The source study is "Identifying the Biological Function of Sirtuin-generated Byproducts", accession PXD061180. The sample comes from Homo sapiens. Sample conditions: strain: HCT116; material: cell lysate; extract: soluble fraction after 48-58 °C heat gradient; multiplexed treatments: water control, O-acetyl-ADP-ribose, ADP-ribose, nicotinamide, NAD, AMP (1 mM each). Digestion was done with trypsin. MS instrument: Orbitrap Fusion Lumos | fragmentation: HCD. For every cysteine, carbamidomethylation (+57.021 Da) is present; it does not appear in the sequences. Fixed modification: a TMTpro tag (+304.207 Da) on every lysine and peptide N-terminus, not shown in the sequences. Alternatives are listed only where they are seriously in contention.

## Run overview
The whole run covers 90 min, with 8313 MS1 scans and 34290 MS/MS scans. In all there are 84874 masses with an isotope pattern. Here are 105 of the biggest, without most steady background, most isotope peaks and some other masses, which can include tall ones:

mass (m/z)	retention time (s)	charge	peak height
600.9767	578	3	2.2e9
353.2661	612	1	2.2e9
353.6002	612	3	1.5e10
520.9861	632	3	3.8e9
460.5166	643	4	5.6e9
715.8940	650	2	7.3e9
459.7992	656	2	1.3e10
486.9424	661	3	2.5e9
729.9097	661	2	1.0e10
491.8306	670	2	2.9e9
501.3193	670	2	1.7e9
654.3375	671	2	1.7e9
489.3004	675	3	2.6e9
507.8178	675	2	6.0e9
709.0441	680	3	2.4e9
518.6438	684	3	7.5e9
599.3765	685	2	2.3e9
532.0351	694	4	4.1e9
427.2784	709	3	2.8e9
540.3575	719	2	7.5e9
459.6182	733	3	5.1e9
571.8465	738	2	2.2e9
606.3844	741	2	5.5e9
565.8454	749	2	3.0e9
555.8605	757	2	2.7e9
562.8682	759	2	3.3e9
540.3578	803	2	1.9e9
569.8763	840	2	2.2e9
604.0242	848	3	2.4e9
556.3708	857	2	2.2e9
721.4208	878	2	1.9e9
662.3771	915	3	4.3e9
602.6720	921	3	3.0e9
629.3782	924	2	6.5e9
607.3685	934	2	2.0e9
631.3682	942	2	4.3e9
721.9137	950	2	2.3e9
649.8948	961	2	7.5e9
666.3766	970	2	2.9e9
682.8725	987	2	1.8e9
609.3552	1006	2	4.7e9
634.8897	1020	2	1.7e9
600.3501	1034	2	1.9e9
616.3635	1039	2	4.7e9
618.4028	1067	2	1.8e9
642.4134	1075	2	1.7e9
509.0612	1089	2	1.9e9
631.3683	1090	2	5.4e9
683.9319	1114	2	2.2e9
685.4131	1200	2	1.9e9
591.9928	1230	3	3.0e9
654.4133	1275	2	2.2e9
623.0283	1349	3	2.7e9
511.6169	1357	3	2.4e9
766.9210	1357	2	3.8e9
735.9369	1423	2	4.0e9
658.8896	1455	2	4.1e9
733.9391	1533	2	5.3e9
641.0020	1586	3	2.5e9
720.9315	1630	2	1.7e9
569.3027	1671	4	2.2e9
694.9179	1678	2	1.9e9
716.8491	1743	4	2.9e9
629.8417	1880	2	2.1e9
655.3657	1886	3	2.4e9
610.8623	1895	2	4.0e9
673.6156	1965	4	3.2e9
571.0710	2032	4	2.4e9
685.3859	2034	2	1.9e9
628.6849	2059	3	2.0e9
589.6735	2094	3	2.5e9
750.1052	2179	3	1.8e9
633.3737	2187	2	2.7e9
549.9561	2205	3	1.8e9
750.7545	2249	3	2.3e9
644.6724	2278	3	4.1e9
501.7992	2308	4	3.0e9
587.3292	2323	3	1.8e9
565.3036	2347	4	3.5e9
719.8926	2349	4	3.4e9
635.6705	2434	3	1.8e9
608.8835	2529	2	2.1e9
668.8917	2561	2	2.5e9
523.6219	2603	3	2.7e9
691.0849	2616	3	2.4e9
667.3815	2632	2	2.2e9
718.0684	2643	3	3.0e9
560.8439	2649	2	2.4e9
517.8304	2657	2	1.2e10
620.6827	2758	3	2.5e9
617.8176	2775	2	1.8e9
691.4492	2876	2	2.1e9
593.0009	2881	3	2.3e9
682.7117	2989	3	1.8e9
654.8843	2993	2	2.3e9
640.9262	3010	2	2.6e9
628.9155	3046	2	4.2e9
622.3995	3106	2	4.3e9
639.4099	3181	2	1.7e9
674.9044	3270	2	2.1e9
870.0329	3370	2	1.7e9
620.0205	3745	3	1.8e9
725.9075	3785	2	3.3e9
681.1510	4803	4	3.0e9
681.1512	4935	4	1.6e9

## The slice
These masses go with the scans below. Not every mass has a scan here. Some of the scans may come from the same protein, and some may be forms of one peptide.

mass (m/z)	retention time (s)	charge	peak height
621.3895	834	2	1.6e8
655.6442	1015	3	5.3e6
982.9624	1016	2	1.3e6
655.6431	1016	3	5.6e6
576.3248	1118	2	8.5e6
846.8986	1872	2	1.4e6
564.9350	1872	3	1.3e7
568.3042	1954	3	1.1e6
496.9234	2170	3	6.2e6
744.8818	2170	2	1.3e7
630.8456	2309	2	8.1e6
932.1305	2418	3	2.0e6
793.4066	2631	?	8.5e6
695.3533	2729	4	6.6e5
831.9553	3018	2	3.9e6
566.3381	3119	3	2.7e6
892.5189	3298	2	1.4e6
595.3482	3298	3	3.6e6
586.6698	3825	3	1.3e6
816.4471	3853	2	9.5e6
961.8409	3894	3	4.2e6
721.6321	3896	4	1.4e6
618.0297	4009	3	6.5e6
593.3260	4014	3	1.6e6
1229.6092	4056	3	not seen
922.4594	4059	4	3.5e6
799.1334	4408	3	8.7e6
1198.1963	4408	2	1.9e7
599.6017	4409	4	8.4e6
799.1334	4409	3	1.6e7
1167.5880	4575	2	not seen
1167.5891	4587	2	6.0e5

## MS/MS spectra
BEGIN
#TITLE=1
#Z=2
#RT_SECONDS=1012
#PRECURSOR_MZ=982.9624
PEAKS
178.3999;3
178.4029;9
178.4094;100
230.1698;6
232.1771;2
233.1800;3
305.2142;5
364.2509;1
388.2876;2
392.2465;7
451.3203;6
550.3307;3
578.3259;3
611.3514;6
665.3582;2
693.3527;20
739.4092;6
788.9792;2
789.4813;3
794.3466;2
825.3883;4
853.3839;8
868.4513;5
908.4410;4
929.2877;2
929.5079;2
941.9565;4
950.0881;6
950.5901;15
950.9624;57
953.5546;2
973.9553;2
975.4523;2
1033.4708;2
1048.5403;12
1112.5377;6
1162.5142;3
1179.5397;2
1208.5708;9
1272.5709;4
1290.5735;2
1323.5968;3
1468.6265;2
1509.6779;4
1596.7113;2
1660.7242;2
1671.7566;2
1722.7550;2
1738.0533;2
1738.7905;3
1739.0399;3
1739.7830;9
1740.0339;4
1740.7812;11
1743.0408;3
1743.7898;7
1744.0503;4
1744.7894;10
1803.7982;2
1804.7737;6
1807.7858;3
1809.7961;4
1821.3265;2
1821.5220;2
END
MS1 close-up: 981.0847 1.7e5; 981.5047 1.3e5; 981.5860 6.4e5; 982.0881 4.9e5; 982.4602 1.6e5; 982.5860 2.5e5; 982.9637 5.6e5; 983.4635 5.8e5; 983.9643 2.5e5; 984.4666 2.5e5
Fragment assignments: whole tag at 305.21; a1 at 364.25; b1 at 392.25; y1 at 451.32; a2 at 550.33; b2 at 578.33; y2 at 611.35; a3 at 665.36; b3 at 693.35; y3 at 739.41; a4 at 825.39; b4 at 853.38; y4 at 868.45; p-CH4SO++ at 950.96; p-H2O++ at 973.96; b6-CH4SO at 1033.47; y6-CH4SO at 1048.54; y6 at 1112.54; b7-CH4SO at 1162.51; y7-CH4SO at 1208.57; y7 at 1272.57; b8-CH4SO at 1290.57; y8-CH4SO at 1323.60; y9-CH4SO at 1509.68
Interpretation: SWDCPM[+15.9949]EQCK
P(correct): 98%
Lower-ranked matches: none

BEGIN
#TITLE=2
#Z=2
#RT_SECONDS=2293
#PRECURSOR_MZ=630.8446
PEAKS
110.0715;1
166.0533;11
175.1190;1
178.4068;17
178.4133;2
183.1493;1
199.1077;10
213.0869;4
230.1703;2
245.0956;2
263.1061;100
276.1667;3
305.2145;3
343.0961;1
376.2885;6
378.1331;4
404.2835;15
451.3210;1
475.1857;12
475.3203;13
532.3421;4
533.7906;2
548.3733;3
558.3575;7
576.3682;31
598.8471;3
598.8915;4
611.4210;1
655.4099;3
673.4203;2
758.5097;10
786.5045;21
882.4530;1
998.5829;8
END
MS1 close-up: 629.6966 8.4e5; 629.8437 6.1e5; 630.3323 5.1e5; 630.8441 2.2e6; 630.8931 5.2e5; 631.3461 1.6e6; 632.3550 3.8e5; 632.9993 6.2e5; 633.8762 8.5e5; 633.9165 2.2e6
Fragment assignments: y1 at 166.05; y2-CH4SO at 199.11; int. PD at 213.09; y2-H2O at 245.10; y2 at 263.11; whole tag at 305.21; a1 at 376.29; y3 at 378.13; b1 at 404.28; y4 at 475.19; b2 at 475.32; a3 at 548.37; b3-H2O at 558.36; b3 at 576.37; p-CH4SO++ at 598.85; b4-H2O at 655.41; b4 at 673.42; a5 at 758.51; b5 at 786.50; b7 at 998.58
Interpretation: VATPLPDPM[+15.9949]
P(correct): 99%
Lower-ranked matches: none

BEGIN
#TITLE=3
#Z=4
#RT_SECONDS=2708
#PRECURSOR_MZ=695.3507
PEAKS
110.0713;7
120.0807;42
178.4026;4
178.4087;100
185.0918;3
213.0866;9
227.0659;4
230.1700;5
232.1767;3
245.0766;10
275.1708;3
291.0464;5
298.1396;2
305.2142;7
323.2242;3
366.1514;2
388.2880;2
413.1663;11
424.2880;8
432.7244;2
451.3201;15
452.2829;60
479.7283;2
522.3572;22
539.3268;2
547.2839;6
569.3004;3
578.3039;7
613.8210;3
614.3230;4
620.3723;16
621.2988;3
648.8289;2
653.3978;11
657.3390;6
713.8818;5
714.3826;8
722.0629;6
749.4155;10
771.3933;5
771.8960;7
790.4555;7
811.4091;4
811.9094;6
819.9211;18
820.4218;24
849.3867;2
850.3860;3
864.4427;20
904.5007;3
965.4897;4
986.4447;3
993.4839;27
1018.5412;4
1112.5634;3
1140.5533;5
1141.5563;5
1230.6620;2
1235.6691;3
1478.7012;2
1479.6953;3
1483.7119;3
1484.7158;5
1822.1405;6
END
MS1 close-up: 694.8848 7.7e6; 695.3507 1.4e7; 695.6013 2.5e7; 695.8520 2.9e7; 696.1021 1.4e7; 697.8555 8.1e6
Fragment assignments: immonium H at 110.07; immonium F at 120.08; int. PD-CO at 185.09; int. PD at 213.09; int. ED-H2O at 227.07; int. ED at 245.08; int. PAE at 298.14; whole tag at 305.21; int. HNN at 366.15; int. PAED at 413.17; a1 at 424.29; y1 at 451.32; b1 at 452.28; y2 at 522.36; y7++ at 578.30; y8++ at 613.82; y8++ 13C at 614.32; b3 at 620.37; int. PDLSAH at 621.30; y9-NH3++ at 648.83; y3 at 653.40; y9++ at 657.34; y10++ at 713.88; y10++ 13C at 714.38; b4 at 749.42; y11++ at 771.39; y11++ 13C at 771.90; y4 at 790.46; y12-NH3++ at 811.41; y12-NH3++ 13C at 811.91; y12++ at 819.92; y12++ 13C at 820.42; b5 at 864.44; y5 at 904.50; a6 at 965.49; b6 at 993.48; y6 at 1018.54; a7 at 1112.56; b7 at 1140.55; b7 13C at 1141.56
Interpretation: FPAEDEFPDLSAHNNHMAK
P(correct): 99%
Lower-ranked matches: none

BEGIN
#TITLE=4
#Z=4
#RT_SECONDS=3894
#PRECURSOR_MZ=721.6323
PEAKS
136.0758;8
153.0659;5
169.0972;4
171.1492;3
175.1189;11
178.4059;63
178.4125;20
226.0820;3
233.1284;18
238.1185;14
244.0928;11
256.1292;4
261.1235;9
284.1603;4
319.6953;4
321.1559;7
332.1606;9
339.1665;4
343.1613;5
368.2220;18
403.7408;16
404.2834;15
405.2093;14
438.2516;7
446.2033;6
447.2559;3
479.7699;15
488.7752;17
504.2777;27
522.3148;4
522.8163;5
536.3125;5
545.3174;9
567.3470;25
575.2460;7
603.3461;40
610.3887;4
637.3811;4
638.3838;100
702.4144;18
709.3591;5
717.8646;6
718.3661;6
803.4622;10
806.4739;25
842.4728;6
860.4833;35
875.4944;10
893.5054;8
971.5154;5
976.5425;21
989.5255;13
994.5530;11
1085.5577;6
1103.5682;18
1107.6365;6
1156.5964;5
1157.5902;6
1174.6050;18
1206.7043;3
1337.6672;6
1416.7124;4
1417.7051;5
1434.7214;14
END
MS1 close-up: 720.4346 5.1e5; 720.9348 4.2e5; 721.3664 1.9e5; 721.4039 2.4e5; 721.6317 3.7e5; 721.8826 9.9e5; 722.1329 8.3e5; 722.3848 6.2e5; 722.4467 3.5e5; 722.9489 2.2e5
Fragment assignments: immonium Y at 136.08; int. AP at 169.10; y1 at 175.12; int. PY-CO at 233.13; int. PAS-H2O at 238.12; int. DQ at 244.09; int. PAS at 256.13; int. PY at 261.12; int. YAP at 332.16; int. VDQ at 343.16; b1 at 404.28; y3 at 405.21; int. PYAN at 446.20; y4 at 504.28; b2 at 567.35; int. PYANE at 575.25; y5 at 603.35; a3 at 610.39; b3 at 638.38; y6 at 702.41; y13++ at 717.86; y13++ 13C at 718.37; y7 at 803.46; b5 at 806.47; y8-H2O at 842.47; y8 at 860.48; b6-H2O at 875.49; b6 at 893.51; y9-H2O at 971.52; b7-H2O at 976.54; y9 at 989.53; b7 at 994.55; y10-H2O at 1085.56; y10 at 1103.57; b8 at 1107.64; y11-H2O at 1156.60; y11-NH3 at 1157.59; y11 at 1174.61; b9 at 1206.70; y12 at 1337.67; y13-H2O at 1416.71; y13-NH3 at 1417.71; y13 at 1434.72
Interpretation: VYAPASTLVDQPYANEGTVVVTER
P(correct): 99%
Lower-ranked matches: none

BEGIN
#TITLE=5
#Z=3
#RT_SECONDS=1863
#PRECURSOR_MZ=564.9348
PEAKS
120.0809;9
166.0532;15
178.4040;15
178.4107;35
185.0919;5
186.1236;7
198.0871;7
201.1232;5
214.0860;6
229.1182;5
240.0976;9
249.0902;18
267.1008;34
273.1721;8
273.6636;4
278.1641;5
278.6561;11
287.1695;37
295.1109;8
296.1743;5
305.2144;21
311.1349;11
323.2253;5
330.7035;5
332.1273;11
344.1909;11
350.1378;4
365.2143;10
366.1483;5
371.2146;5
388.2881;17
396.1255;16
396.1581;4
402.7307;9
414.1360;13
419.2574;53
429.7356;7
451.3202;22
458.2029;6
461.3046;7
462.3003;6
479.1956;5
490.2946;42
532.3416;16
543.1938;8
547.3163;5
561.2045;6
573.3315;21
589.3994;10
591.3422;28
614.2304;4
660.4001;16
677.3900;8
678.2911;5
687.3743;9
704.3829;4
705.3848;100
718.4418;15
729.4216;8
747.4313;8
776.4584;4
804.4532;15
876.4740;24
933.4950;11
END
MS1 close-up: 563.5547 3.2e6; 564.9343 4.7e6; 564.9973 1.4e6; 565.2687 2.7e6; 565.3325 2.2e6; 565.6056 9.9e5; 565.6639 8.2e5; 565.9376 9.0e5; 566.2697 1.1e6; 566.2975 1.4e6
Fragment assignments: immonium F at 120.08; y1 at 166.05; int. VE-CO at 201.12; int. VE at 229.12; y2-H2O at 249.09; y2 at 267.10; whole tag at 305.21; int. SFM at 366.15; b1 at 419.26; a2 at 462.30; b2 at 490.29; b3-H2O at 573.33; b3 at 591.34; y5-H2O at 614.23; a4 at 677.39; b4-H2O at 687.37; b4 at 705.38; a5 at 776.46; b5 at 804.45; b6 at 933.50
Interpretation: NATNVEQSFMTM[+15.9949]
P(correct): 99%
Lower-ranked matches: none

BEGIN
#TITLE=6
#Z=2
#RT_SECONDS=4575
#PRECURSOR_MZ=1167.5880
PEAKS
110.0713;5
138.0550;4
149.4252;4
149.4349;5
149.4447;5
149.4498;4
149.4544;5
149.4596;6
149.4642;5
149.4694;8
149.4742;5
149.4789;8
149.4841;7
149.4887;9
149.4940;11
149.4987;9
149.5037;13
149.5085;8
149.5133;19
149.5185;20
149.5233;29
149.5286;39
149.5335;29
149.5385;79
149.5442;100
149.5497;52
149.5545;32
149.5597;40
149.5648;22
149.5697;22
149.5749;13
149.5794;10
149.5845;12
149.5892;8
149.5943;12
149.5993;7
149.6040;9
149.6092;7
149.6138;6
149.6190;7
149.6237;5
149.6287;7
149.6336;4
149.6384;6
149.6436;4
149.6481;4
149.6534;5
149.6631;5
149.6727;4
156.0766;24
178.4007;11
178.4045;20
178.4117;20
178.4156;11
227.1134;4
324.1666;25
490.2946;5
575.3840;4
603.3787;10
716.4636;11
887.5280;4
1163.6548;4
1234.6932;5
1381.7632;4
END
Fragment assignments: immonium H at 110.07; y1 at 156.08; y2 at 227.11; y3 at 324.17; b2 at 490.29; a3 at 575.38; b3 at 603.38; b4 at 716.46; b6 at 887.53
Interpretation: GQIIGNFQAFDEDTGLPAH
P(correct): 60%
Lower-ranked matches: none

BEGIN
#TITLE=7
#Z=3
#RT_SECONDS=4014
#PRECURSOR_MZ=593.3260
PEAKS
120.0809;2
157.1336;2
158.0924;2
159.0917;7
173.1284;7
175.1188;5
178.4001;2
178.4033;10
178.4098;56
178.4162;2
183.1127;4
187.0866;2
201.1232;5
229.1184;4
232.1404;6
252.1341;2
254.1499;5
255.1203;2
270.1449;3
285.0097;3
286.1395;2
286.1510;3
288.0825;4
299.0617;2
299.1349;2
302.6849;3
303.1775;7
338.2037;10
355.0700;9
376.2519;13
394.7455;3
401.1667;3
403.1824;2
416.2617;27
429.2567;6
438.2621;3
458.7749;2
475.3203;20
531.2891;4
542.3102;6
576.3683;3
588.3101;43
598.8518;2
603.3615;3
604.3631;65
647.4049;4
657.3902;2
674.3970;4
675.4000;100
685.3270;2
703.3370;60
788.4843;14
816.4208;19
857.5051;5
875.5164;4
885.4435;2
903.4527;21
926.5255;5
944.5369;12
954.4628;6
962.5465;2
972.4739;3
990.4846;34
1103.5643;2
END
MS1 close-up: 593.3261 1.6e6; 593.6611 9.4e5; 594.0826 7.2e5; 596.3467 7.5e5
Fragment assignments: y1-NH3 at 158.09; int. LS-CO at 173.13; y1 at 175.12; int. LS-H2O at 183.11; int. LS at 201.12; int. VE at 229.12; y2 at 232.14; int. LDG at 286.14; y3-NH3 at 286.15; int. DGD at 288.08; y3 at 303.18; b1 at 376.25; int. LDGD at 401.17; int. SSLD at 403.18; y4 at 416.26; b2 at 475.32; y5 at 531.29; a3 at 576.37; y6 at 588.31; b3 at 604.36; a4 at 647.40; b4-H2O at 657.39; b4 at 675.40; y7-H2O at 685.33; y7 at 703.34; b5 at 788.48; y8 at 816.42; b6-H2O at 857.51; b6 at 875.52; y9-H2O at 885.44; y9 at 903.45; b7-H2O at 944.54; b7 at 962.55; y10-H2O at 972.47; y10 at 990.48; y11 at 1103.56
Interpretation: AVEALSSLDGDLAGR
P(correct): 99%
Lower-ranked matches: none

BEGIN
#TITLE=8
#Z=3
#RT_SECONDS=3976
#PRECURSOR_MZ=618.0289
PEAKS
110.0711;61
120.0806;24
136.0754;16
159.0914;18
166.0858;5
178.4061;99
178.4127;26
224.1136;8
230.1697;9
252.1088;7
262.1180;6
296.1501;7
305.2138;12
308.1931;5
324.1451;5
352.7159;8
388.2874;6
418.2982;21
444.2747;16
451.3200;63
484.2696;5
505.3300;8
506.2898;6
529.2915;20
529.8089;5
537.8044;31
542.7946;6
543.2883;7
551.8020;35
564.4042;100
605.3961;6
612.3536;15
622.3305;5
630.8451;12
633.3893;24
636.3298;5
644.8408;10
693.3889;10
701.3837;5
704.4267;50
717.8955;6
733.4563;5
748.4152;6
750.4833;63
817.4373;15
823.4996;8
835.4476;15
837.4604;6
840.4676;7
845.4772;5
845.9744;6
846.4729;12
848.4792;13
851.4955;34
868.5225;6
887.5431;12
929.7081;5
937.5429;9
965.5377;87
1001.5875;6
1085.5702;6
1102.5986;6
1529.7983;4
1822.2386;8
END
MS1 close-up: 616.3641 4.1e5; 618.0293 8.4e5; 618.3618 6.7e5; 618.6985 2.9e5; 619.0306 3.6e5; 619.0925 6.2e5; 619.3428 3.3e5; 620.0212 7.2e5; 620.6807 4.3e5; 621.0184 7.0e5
Fragment assignments: immonium H at 110.07; immonium F at 120.08; immonium W at 159.09; int. NH-CO at 224.11; int. NH at 252.11; int. FN at 262.12; int. HW-CO at 296.15; whole tag at 305.21; int. HW at 324.15; b1 at 418.30; y4++ at 444.27; y1 at 451.32; b2 at 505.33; b7-H2O++ at 542.79; b7-NH3++ at 543.29; b7++ at 551.80; y2 at 564.40; a3 at 605.40; p-NH3+++ at 612.35; b3 at 633.39; b8-NH3++ at 636.33; b8++ at 644.84; b9++ at 701.38; b4 at 704.43; y9++ at 717.90; y3-NH3 at 733.46; y3 at 750.48; a5 at 823.50; b5 at 851.50; y4 at 887.54; a6 at 937.54; b6 at 965.54; y5 at 1001.59; b7-NH3 at 1085.57; b7 at 1102.60
Interpretation: LSQAFNHWLK
P(correct): 99%
Lower-ranked matches: none

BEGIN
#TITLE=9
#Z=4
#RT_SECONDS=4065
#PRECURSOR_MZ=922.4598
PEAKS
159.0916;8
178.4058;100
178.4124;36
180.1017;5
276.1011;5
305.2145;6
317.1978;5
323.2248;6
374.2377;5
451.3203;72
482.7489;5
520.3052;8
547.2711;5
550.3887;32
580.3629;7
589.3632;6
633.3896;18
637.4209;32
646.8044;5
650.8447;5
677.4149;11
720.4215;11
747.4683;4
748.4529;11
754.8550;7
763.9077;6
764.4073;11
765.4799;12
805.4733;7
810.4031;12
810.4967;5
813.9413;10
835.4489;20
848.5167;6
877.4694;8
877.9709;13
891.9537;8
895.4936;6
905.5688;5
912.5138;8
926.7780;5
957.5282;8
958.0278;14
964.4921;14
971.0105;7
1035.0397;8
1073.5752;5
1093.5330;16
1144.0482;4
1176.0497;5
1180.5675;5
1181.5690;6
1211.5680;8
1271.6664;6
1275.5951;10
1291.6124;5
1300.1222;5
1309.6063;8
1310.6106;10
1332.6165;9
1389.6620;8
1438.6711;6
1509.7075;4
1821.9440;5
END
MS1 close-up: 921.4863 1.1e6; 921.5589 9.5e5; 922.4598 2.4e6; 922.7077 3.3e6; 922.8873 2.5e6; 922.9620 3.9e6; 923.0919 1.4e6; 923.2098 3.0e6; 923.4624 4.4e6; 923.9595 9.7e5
Fragment assignments: whole tag at 305.21; y4-H2O++ at 374.24; y1 at 451.32; b2 at 520.31; y2 at 550.39; b3 at 633.39; y3 at 637.42; b4 at 720.42; y4-H2O at 747.47; y4-NH3 at 748.45; y4 at 765.48; b5 at 835.45; y5-CH4SO at 848.52; y5-NH3 at 895.49; y5 at 912.51; b6 at 964.49; b7 at 1093.53; b8 at 1180.57; b8 13C at 1181.57; b9 at 1309.61; b9 13C at 1310.61
Interpretation: TNISDEESEQATEM[+15.9949]LVHNAQNLM[+15.9949]QSVK
P(correct): 99%
Lower-ranked matches: none

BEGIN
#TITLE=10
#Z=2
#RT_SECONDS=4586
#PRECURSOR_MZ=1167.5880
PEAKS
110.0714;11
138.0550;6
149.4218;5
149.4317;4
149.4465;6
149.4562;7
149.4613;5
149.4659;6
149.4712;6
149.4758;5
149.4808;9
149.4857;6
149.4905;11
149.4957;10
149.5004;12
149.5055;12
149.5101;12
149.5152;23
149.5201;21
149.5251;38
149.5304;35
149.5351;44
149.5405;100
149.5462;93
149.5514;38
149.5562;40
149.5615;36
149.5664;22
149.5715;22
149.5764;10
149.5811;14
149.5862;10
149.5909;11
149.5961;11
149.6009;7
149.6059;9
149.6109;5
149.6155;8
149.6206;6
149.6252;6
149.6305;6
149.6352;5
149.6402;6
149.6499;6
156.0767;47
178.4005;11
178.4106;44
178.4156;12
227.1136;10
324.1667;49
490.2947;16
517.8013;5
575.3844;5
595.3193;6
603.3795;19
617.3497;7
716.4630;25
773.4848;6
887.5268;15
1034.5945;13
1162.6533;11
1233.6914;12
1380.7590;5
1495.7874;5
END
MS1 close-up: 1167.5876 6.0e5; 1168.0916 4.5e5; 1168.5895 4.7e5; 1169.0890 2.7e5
Fragment assignments: immonium H at 110.07; y1 at 156.08; y2 at 227.11; y3 at 324.17; b2 at 490.29; a3 at 575.38; y6 at 595.32; b3 at 603.38; b4 at 716.46; b5 at 773.48; b6 at 887.53; b7 at 1034.59; b8 at 1162.65; b9 at 1233.69; b10 at 1380.76; b11 at 1495.79
Interpretation: GQIIGNFQAFDEDTGLPAH
P(correct): 99%
Lower-ranked matches: none

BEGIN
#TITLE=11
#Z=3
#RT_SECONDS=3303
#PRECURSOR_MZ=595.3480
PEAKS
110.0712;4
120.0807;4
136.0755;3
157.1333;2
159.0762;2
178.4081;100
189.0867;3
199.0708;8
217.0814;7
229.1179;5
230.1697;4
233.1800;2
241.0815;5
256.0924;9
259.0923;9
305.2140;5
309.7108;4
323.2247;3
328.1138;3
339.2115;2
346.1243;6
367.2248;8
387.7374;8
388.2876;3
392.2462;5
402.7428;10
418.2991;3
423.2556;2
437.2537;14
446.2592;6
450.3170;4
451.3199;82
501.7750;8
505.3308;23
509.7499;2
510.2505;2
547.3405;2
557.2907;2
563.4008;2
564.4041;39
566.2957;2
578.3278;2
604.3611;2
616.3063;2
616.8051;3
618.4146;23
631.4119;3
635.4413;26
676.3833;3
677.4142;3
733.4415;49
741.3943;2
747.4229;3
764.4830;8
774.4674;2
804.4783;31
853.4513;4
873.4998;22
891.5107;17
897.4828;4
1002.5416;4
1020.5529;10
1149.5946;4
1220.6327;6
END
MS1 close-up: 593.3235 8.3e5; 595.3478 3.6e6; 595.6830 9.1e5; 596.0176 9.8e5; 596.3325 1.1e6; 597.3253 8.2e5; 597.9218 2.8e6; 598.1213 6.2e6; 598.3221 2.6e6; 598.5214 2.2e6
Fragment assignments: int. AS at 159.08; int. SE-CO at 189.09; int. SE-H2O at 199.07; int. SE at 217.08; int. LD at 229.12; int. EE-H2O at 241.08; int. EE at 259.09; whole tag at 305.21; y3-NH3++ at 309.71; int. SEE-H2O at 328.11; int. SEE at 346.12; b1 at 392.25; y1 at 451.32; b2 at 505.33; y2 at 564.40; b3 at 618.41; y3 at 635.44; b4 at 733.44; y4 at 764.48; b5 at 804.48; b6-H2O at 873.50; b6 at 891.51; b7-H2O at 1002.54; b7 at 1020.55; b8 at 1149.59; b9 at 1220.63
Interpretation: SLLDASEEAIK
P(correct): 99%
Lower-ranked matches: none

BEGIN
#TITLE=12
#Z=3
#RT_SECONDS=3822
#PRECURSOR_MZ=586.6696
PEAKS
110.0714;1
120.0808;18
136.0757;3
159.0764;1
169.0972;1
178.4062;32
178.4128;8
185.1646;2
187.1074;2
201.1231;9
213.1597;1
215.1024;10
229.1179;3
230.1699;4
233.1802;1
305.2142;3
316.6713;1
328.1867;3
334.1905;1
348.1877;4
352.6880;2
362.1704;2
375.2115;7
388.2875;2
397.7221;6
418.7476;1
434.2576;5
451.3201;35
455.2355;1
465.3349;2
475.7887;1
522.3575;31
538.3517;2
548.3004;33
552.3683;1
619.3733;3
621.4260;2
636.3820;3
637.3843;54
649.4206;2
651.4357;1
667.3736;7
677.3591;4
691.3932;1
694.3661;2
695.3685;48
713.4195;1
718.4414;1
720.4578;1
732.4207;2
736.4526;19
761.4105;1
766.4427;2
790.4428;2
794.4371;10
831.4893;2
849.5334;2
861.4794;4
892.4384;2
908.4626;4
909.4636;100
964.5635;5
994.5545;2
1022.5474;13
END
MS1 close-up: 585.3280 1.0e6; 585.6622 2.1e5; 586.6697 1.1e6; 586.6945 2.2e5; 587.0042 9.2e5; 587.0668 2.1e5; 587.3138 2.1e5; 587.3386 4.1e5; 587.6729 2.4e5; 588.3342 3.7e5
Fragment assignments: immonium F at 120.08; int. IV-CO at 185.16; int. VD-CO at 187.11; int. DI-CO at 201.12; int. IV at 213.16; int. VD at 215.10; int. DI at 229.12; whole tag at 305.21; int. VDI at 328.19; int. FVD at 362.17; b1 at 434.26; y1 at 451.32; y2 at 522.36; b2 at 548.30; y3-H2O at 619.37; y3 at 637.38; a3 at 667.37; b3-H2O at 677.36; b3 at 695.37; y4-H2O at 718.44; y4 at 736.45; a4 at 766.44; b4 at 794.44; y5 at 849.53; b5-NH3 at 892.44; b5 at 909.46; y6 at 964.56; a6 at 994.55; b6 at 1022.55
Interpretation: ENFVDIVDAK
P(correct): 99%
Lower-ranked matches: none

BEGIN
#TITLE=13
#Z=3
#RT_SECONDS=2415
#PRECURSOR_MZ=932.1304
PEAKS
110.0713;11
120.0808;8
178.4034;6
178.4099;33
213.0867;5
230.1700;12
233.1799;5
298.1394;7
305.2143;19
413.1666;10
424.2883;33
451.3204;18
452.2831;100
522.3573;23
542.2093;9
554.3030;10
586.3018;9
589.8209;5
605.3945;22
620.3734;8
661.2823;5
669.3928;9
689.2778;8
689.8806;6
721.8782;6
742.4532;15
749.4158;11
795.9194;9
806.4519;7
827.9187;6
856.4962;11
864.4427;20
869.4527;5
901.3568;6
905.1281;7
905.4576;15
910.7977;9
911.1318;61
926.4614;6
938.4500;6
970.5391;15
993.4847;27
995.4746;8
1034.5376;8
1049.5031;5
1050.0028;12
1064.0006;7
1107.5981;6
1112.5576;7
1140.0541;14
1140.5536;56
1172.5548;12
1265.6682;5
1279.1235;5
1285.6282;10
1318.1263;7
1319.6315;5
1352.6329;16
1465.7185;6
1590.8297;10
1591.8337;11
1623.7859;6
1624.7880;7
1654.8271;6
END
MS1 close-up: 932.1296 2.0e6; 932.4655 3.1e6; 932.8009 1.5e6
Relative to scan 3, this peptide measures about 16.00 Da heavier. Recurring here: that scan's b1, b3, b4, b5, b6, b7, y1 and y2. Moved by the same mass, divided by the ion's charge: scan 3's y3 to 669.39, y4 to 806.45, y6 to 1034.54, y7++ to 586.30, y10++ to 721.88.
Fragment assignments: immonium H at 110.07; immonium F at 120.08; int. PD at 213.09; int. PAE at 298.14; whole tag at 305.21; int. PAED at 413.17; a1 at 424.29; y1 at 451.32; b1 at 452.28; y2 at 522.36; int. PAEDE at 542.21; y7-CH4SO++ at 554.30; y7++ at 586.30; y3-CH4SO at 605.39; b3 at 620.37; y3 at 669.39; int. PAEDEF at 689.28; y10-CH4SO++ at 689.88; y10++ at 721.88; y4-CH4SO at 742.45; b4 at 749.42; y12-CH4SO++ at 795.92; y4 at 806.45; y12++ at 827.92; y5-CH4SO at 856.50; b5 at 864.44; p-CH4SO+++ at 910.80; p-NH3+++ at 926.46; y6-CH4SO at 970.54; b6 at 993.48; y6 at 1034.54; y7-CH4SO at 1107.60; a7 at 1112.56; b7 at 1140.55; y9-CH4SO at 1265.67; b9 at 1352.63; b10 at 1465.72; y12-CH4SO at 1590.83; y12-CH4SO 13C at 1591.83; b12 at 1623.79; b12 13C at 1624.79; y12 at 1654.83
Interpretation: FPAEDEFPDLSAHNNHM[+15.9949]AK
P(correct): 99%
Lower-ranked matches: none

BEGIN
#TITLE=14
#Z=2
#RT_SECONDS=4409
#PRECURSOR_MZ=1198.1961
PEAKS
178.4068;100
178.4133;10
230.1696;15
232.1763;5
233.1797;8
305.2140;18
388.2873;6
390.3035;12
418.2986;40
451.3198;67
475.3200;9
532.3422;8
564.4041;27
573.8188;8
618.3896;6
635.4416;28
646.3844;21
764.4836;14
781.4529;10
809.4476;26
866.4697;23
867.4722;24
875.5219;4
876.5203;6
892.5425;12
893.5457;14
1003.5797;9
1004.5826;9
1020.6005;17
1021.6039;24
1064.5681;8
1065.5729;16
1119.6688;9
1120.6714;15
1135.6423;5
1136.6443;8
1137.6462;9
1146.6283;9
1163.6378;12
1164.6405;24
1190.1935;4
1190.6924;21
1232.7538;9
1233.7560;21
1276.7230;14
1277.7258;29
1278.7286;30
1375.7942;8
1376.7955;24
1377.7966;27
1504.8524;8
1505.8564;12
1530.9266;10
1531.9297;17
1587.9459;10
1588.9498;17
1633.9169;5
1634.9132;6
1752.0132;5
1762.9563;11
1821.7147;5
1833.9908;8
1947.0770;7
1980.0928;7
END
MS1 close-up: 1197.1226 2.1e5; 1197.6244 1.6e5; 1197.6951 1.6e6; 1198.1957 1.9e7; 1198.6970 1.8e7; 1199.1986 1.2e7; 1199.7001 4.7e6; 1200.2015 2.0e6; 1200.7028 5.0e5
Fragment assignments: whole tag at 305.21; a1 at 390.30; b1 at 418.30; y1 at 451.32; b2 at 475.32; b3 at 532.34; y2 at 564.40; a4 at 618.39; y3 at 635.44; b4 at 646.38; y4 at 764.48; a5 at 781.45; b5 at 809.45; b6 at 866.47; b6 13C at 867.47; y5 at 892.54; y6-NH3 at 1003.58; y6-NH3 13C at 1004.58; y6 at 1020.60; b8 at 1064.57; y7 at 1119.67; a9 at 1135.64; b9 at 1163.64; y8 at 1232.75; b10 at 1276.72; b11 at 1375.79
Interpretation: LGGNYGPTVLVQQEALK
P(correct): 99%
Lower-ranked matches: none

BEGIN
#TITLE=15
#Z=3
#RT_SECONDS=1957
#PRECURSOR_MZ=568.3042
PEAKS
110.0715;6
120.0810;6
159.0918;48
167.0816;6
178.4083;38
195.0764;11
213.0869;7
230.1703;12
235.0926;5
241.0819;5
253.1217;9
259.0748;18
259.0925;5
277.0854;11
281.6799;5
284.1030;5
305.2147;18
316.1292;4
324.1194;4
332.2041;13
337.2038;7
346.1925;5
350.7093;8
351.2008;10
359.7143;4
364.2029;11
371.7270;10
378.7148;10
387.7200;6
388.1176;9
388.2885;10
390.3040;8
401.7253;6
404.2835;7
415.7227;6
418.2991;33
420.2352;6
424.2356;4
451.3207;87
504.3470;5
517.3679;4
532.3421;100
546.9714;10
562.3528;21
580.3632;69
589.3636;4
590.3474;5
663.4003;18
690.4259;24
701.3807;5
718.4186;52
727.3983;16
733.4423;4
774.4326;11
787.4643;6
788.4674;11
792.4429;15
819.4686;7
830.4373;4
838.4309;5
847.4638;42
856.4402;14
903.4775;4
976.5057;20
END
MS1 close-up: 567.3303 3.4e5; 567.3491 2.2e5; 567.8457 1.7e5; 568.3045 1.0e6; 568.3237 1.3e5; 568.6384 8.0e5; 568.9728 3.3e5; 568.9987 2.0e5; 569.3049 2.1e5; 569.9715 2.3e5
Fragment assignments: immonium W at 159.09; int. EE-H2O at 241.08; int. EM[+15.9949]-H2O at 259.07; int. EE at 259.09; int. EM[+15.9949] at 277.09; y2-H2O++ at 281.68; whole tag at 305.21; int. WE at 316.13; y3-CH4SO++ at 332.20; y3++ at 364.20; a1 at 390.30; b1 at 418.30; y1 at 451.32; a2 at 504.35; b2 at 532.34; p-CH4SO+++ at 546.97; y2-H2O at 562.35; y2 at 580.36; y3-CH4SO at 663.40; a3 at 690.43; b3 at 718.42; y3 at 727.40; y4-CH4SO at 792.44; a4 at 819.47; b4-NH3 at 830.44; y4-H2O at 838.43; b4 at 847.46; y4 at 856.44; b5 at 976.51
Interpretation: LNWEEM[+15.9949]EK
P(correct): 99%
Lower-ranked matches: none

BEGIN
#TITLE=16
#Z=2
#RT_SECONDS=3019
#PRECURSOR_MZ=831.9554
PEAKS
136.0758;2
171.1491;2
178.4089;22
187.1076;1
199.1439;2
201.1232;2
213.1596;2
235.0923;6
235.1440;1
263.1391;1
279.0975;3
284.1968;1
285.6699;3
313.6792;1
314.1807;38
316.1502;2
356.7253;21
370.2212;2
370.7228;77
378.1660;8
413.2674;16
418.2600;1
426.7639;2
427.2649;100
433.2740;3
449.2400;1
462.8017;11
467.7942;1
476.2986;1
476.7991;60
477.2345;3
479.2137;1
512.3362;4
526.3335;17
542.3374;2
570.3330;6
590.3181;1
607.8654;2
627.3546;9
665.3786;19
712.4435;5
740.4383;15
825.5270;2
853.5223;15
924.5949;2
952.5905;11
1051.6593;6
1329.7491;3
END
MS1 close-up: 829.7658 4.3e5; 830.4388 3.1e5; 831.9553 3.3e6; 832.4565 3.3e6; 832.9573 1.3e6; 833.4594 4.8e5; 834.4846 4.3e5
Fragment assignments: immonium Y at 136.08; int. VV-CO at 171.15; int. VV at 199.14; int. VT at 201.12; int. IV at 213.16; y2 at 235.09; int. VY-CO at 235.14; int. VY at 263.14; int. YD at 279.10; int. GII at 284.20; y3-H2O at 316.15; int. VYD at 378.17; b6-H2O++ at 418.26; b6++ at 427.26; b2 at 433.27; b7-H2O++ at 467.79; b7++ at 476.80; int. VVYD at 477.23; int. YDVT at 479.21; b8++ at 526.33; a3 at 542.34; b3 at 570.33; b9++ at 607.87; b4 at 627.35; b10++ at 665.38; a5 at 712.44; b5 at 740.44; a6 at 825.53; b6 at 853.52; a7 at 924.59; b7 at 952.59; b8 at 1051.66; b10 at 1329.75
Interpretation: GAHGIIVVYDVTD
P(correct): 99%
Lower-ranked matches: none

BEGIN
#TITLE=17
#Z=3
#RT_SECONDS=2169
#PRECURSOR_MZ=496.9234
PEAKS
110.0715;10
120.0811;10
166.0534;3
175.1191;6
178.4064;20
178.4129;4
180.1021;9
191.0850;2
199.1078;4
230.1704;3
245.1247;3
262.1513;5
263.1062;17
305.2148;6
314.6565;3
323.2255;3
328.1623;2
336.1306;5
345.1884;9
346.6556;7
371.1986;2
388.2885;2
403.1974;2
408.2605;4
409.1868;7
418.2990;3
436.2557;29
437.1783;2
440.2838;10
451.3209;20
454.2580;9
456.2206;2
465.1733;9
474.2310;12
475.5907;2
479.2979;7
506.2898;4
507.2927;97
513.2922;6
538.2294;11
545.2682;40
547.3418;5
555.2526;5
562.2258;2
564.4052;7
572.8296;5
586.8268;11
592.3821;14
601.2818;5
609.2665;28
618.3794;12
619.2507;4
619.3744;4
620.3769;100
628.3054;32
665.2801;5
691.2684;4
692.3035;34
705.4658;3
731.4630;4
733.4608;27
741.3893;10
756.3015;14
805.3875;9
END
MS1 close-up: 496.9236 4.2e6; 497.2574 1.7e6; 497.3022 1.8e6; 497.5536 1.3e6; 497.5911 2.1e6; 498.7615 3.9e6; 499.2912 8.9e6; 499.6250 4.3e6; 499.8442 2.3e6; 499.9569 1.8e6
Fragment assignments: y1 at 175.12; y2-NH3 at 245.12; y2 at 262.15; whole tag at 305.21; y8+++ at 328.16; y3-CH4SO at 345.19; a1 at 408.26; y3 at 409.19; b1 at 436.26; y4-CH4SO at 474.23; p-CH4SO+++ at 475.59; a2 at 479.30; b2 at 507.29; y4 at 538.23; y5-CH4SO at 545.27; a3 at 592.38; y5 at 609.27; b3 at 620.38; y6-CH4SO at 692.30; a4 at 705.47; b4 at 733.46; y6 at 756.30; y7-CH4SO at 805.39
Interpretation: MALLM[+15.9949]AEM[+15.9949]SR
P(correct): 99%
Lower-ranked matches: none

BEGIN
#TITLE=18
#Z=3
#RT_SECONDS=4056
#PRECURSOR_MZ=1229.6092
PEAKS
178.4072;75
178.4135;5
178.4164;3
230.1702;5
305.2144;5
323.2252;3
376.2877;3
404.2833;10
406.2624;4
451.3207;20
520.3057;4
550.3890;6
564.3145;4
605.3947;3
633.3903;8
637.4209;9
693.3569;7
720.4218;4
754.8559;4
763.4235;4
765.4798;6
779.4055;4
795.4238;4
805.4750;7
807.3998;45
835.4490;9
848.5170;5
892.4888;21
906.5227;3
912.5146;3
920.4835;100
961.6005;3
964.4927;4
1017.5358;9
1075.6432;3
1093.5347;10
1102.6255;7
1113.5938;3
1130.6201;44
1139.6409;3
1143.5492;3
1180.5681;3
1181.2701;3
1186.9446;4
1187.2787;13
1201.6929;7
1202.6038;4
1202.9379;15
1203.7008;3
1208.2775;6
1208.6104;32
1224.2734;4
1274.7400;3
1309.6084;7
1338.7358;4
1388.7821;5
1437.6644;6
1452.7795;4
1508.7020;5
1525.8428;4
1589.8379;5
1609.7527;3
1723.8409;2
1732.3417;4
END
The same neutral mass as scan 9, at another charge and at about the same time. Shared peaks include scan 9's b7, b8, b9, y1, y2, y3, y4 and y5.
Fragment assignments: whole tag at 305.21; b1 at 406.26; y1 at 451.32; b2 at 520.31; y2 at 550.39; a3 at 605.39; b3 at 633.39; y3 at 637.42; b4 at 720.42; y11-CH4SO++ at 763.42; y4 at 765.48; y11++ at 795.42; b5 at 835.45; y5-CH4SO at 848.52; y13-H2O++ at 892.49; y5 at 912.51; y6-CH4SO at 961.60; b6 at 964.49; y7-CH4SO at 1075.64; b7 at 1093.53; y7 at 1139.64; b8 at 1180.57; y8-CH4SO at 1203.70; p-CH4SO+++ at 1208.28; y9-CH4SO at 1274.74; b9 at 1309.61; y9 at 1338.74; y10-CH4SO at 1388.78; b10 at 1437.66; y10 at 1452.78; b11 at 1508.70; y11-CH4SO at 1525.84; y11 at 1589.84; b12 at 1609.75
Interpretation: TNISDEESEQATEM[+15.9949]LVHNAQNLM[+15.9949]QSVK
P(correct): 99%
Lower-ranked matches: none

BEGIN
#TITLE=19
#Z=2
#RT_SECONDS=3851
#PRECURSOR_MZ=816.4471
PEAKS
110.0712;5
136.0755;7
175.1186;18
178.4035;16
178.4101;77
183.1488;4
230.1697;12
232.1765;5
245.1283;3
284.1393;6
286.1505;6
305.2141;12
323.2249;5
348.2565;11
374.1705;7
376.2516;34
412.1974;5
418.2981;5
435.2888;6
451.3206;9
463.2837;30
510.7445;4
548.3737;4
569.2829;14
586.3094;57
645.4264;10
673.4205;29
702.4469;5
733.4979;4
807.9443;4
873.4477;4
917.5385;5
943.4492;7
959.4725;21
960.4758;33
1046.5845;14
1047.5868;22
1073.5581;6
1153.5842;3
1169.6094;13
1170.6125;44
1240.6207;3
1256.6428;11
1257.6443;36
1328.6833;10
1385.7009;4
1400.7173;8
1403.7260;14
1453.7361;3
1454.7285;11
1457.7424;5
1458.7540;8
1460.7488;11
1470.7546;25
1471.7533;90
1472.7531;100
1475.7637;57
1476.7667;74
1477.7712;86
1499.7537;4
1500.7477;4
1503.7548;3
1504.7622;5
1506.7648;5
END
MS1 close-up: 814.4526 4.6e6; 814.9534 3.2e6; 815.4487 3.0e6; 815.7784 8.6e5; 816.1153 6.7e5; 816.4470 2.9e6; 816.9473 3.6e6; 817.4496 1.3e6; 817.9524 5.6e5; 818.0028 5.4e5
Fragment assignments: y1 at 175.12; y2-NH3 at 286.15; whole tag at 305.21; a1 at 348.26; int. PFE at 374.17; b1 at 376.25; int. PWQ at 412.20; a2 at 435.29; b2 at 463.28; y4-NH3 at 569.28; y4 at 586.31; a4 at 645.43; b4 at 673.42; b6 at 917.54; y7 at 959.47; b7 at 1046.58; y9 at 1169.61; y10 at 1256.64
Interpretation: ASPLPFEPWQR
P(correct): 99%
Lower-ranked matches: none

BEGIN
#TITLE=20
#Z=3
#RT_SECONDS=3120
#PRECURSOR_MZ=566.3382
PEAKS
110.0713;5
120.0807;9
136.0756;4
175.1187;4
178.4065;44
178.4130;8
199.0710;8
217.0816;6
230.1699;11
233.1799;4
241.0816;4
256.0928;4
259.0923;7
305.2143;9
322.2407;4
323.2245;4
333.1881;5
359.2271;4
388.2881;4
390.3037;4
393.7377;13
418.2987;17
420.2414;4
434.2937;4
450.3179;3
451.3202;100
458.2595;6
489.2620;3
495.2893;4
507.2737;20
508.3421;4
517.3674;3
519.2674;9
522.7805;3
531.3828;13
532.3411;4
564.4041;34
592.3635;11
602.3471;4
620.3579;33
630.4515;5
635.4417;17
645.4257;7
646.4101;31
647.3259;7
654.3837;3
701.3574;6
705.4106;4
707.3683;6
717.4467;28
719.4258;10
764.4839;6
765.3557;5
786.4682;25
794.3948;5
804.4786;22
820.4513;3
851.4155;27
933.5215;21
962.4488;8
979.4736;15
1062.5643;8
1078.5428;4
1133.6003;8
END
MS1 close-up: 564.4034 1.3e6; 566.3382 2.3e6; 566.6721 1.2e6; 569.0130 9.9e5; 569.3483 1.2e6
Relative to scan 11, the neutral mass is about 87.03 Da lighter. Shared peaks include scan 11's y1, y2, y3 and y4. Shifted by that mass: that scan's b2 to 418.30 (b1 here), b3 to 531.38 (b2 here), b4 to 646.41 (b3 here), b5 to 717.45 (b4 here), b6 to 804.48 (b5 here).
Fragment assignments: int. SE-H2O at 199.07; int. SE at 217.08; int. EE-H2O at 241.08; int. EE at 259.09; whole tag at 305.21; a1 at 390.30; b1 at 418.30; y1-NH3 at 434.29; y1 at 451.32; b2 at 531.38; y2 at 564.40; y3 at 635.44; b3 at 646.41; b4 at 717.45; y4 at 764.48; b5-H2O at 786.47; b5 at 804.48; b6 at 933.52; b7 at 1062.56; b8 at 1133.60
Interpretation: LLDASEEAIK
P(correct): 99%
Lower-ranked matches: none

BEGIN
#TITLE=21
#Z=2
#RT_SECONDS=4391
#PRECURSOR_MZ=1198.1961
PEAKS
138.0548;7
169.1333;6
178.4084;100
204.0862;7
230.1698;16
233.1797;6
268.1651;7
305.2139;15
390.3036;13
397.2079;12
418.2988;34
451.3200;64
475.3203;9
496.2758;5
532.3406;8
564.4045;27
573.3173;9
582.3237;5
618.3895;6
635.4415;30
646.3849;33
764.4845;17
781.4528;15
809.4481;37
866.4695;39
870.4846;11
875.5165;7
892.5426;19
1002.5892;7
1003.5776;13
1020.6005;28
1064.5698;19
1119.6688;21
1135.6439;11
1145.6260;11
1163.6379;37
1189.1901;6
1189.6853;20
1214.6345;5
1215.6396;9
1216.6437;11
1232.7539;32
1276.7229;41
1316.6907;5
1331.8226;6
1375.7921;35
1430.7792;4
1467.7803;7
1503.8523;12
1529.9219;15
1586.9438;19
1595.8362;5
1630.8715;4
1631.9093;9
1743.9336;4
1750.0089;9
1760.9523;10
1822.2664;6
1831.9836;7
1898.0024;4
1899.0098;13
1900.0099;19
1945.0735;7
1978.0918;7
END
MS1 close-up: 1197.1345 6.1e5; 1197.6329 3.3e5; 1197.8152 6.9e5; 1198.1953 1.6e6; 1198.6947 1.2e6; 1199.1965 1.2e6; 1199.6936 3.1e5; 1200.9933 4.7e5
The same precursor as scan 14 and at about the same time. The peaks in common include that scan's y1, y2, y3, y4, y5, y6, y7 and y8.
Fragment assignments: whole tag at 305.21; a1 at 390.30; b1 at 418.30; y1 at 451.32; b2 at 475.32; b3 at 532.34; y2 at 564.40; a4 at 618.39; y3 at 635.44; b4 at 646.38; y4 at 764.48; a5 at 781.45; b5 at 809.45; b6 at 866.47; y5 at 892.54; y6-H2O at 1002.59; y6-NH3 at 1003.58; y6 at 1020.60; b8 at 1064.57; y7 at 1119.67; a9 at 1135.64; b9-H2O at 1145.63; b9 at 1163.64; p-H2O++ at 1189.19; p-NH3++ at 1189.69; y8 at 1232.75; b10 at 1276.72; y9 at 1331.82; b11 at 1375.79; b12 at 1503.85; y11 at 1529.92; y12 at 1586.94; b13 at 1631.91; b14-NH3 at 1743.93; y13 at 1750.01; b14 at 1760.95; b15 at 1831.98; b16 at 1945.07; y16 at 1978.09
Interpretation: LGGNYGPTVLVQQEALK
P(correct): 99%
Lower-ranked matches: none

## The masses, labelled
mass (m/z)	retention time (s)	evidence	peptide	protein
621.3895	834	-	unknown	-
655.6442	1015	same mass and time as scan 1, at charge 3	SWDCPM[+15.9949]EQCK	CD58
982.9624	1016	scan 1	SWDCPM[+15.9949]EQCK	CD58
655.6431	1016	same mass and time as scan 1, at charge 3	SWDCPM[+15.9949]EQCK	CD58
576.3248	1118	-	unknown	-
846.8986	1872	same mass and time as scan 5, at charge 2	NATNVEQSFMTM[+15.9949]	RAB1A
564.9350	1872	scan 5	NATNVEQSFMTM[+15.9949]	RAB1A
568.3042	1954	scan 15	LNWEEM[+15.9949]EK	PSMG2
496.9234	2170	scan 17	MALLM[+15.9949]AEM[+15.9949]SR	VCL
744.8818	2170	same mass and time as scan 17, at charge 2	MALLM[+15.9949]AEM[+15.9949]SR	VCL
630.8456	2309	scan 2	VATPLPDPM[+15.9949]	DSG2
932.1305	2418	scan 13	FPAEDEFPDLSAHNNHM[+15.9949]AK	CKB
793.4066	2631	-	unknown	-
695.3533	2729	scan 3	FPAEDEFPDLSAHNNHMAK	CKB
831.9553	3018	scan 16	GAHGIIVVYDVTD	RAB1A (or a close relative)
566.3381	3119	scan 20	LLDASEEAIK	VCL
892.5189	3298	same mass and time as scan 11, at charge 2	SLLDASEEAIK	VCL
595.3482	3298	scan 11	SLLDASEEAIK	VCL
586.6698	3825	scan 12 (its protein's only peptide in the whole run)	ENFVDIVDAK	COA1 (rests on one peptide)
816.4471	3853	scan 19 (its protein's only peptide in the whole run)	ASPLPFEPWQR	FAM117A (rests on one peptide)
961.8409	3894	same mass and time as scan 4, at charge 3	VYAPASTLVDQPYANEGTVVVTER	DSG2
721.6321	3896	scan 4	VYAPASTLVDQPYANEGTVVVTER	DSG2
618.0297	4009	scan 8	LSQAFNHWLK	GGPS1
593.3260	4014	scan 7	AVEALSSLDGDLAGR	CKB
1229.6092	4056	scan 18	TNISDEESEQATEM[+15.9949]LVHNAQNLM[+15.9949]QSVK	VCL
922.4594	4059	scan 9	TNISDEESEQATEM[+15.9949]LVHNAQNLM[+15.9949]QSVK	VCL
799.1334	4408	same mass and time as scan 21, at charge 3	LGGNYGPTVLVQQEALK	BCAT2
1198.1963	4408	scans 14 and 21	LGGNYGPTVLVQQEALK	BCAT2
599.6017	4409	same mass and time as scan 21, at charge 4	LGGNYGPTVLVQQEALK	BCAT2
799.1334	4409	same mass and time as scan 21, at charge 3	LGGNYGPTVLVQQEALK	BCAT2
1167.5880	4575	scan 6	GQIIGNFQAFDEDTGLPAH (uncertain)	DSG2, if the peptide is right
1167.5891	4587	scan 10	GQIIGNFQAFDEDTGLPAH	DSG2

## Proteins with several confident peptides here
- Scans 2, 4 and 10: 3 peptides of Desmoglein-2 (DSG2, Q14126). These scans cover residues 407-425, 920-928 and 967-990 of its 1118 residues. Scan 6 may belong here too.
- Scans 3, 7 and 13: 2 peptides of Creatine kinase B-type (CKB, P12277). These scans cover residues 14-32 and 158-172 of its 381 residues.
- Scans 5 and 16: 2 peptides of Ras-related protein Rab-1A (RAB1A, P62820). These scans cover residues 83-95 and 157-168 of its 205 residues. 1 of the peptides could also come from a close relative.
- Scans 9, 11, 17, 18 and 20: 4 peptides of Vinculin (VCL, P18206). These scans cover residues 721-731, 994-1003 and 1077-1103 of its 1134 residues.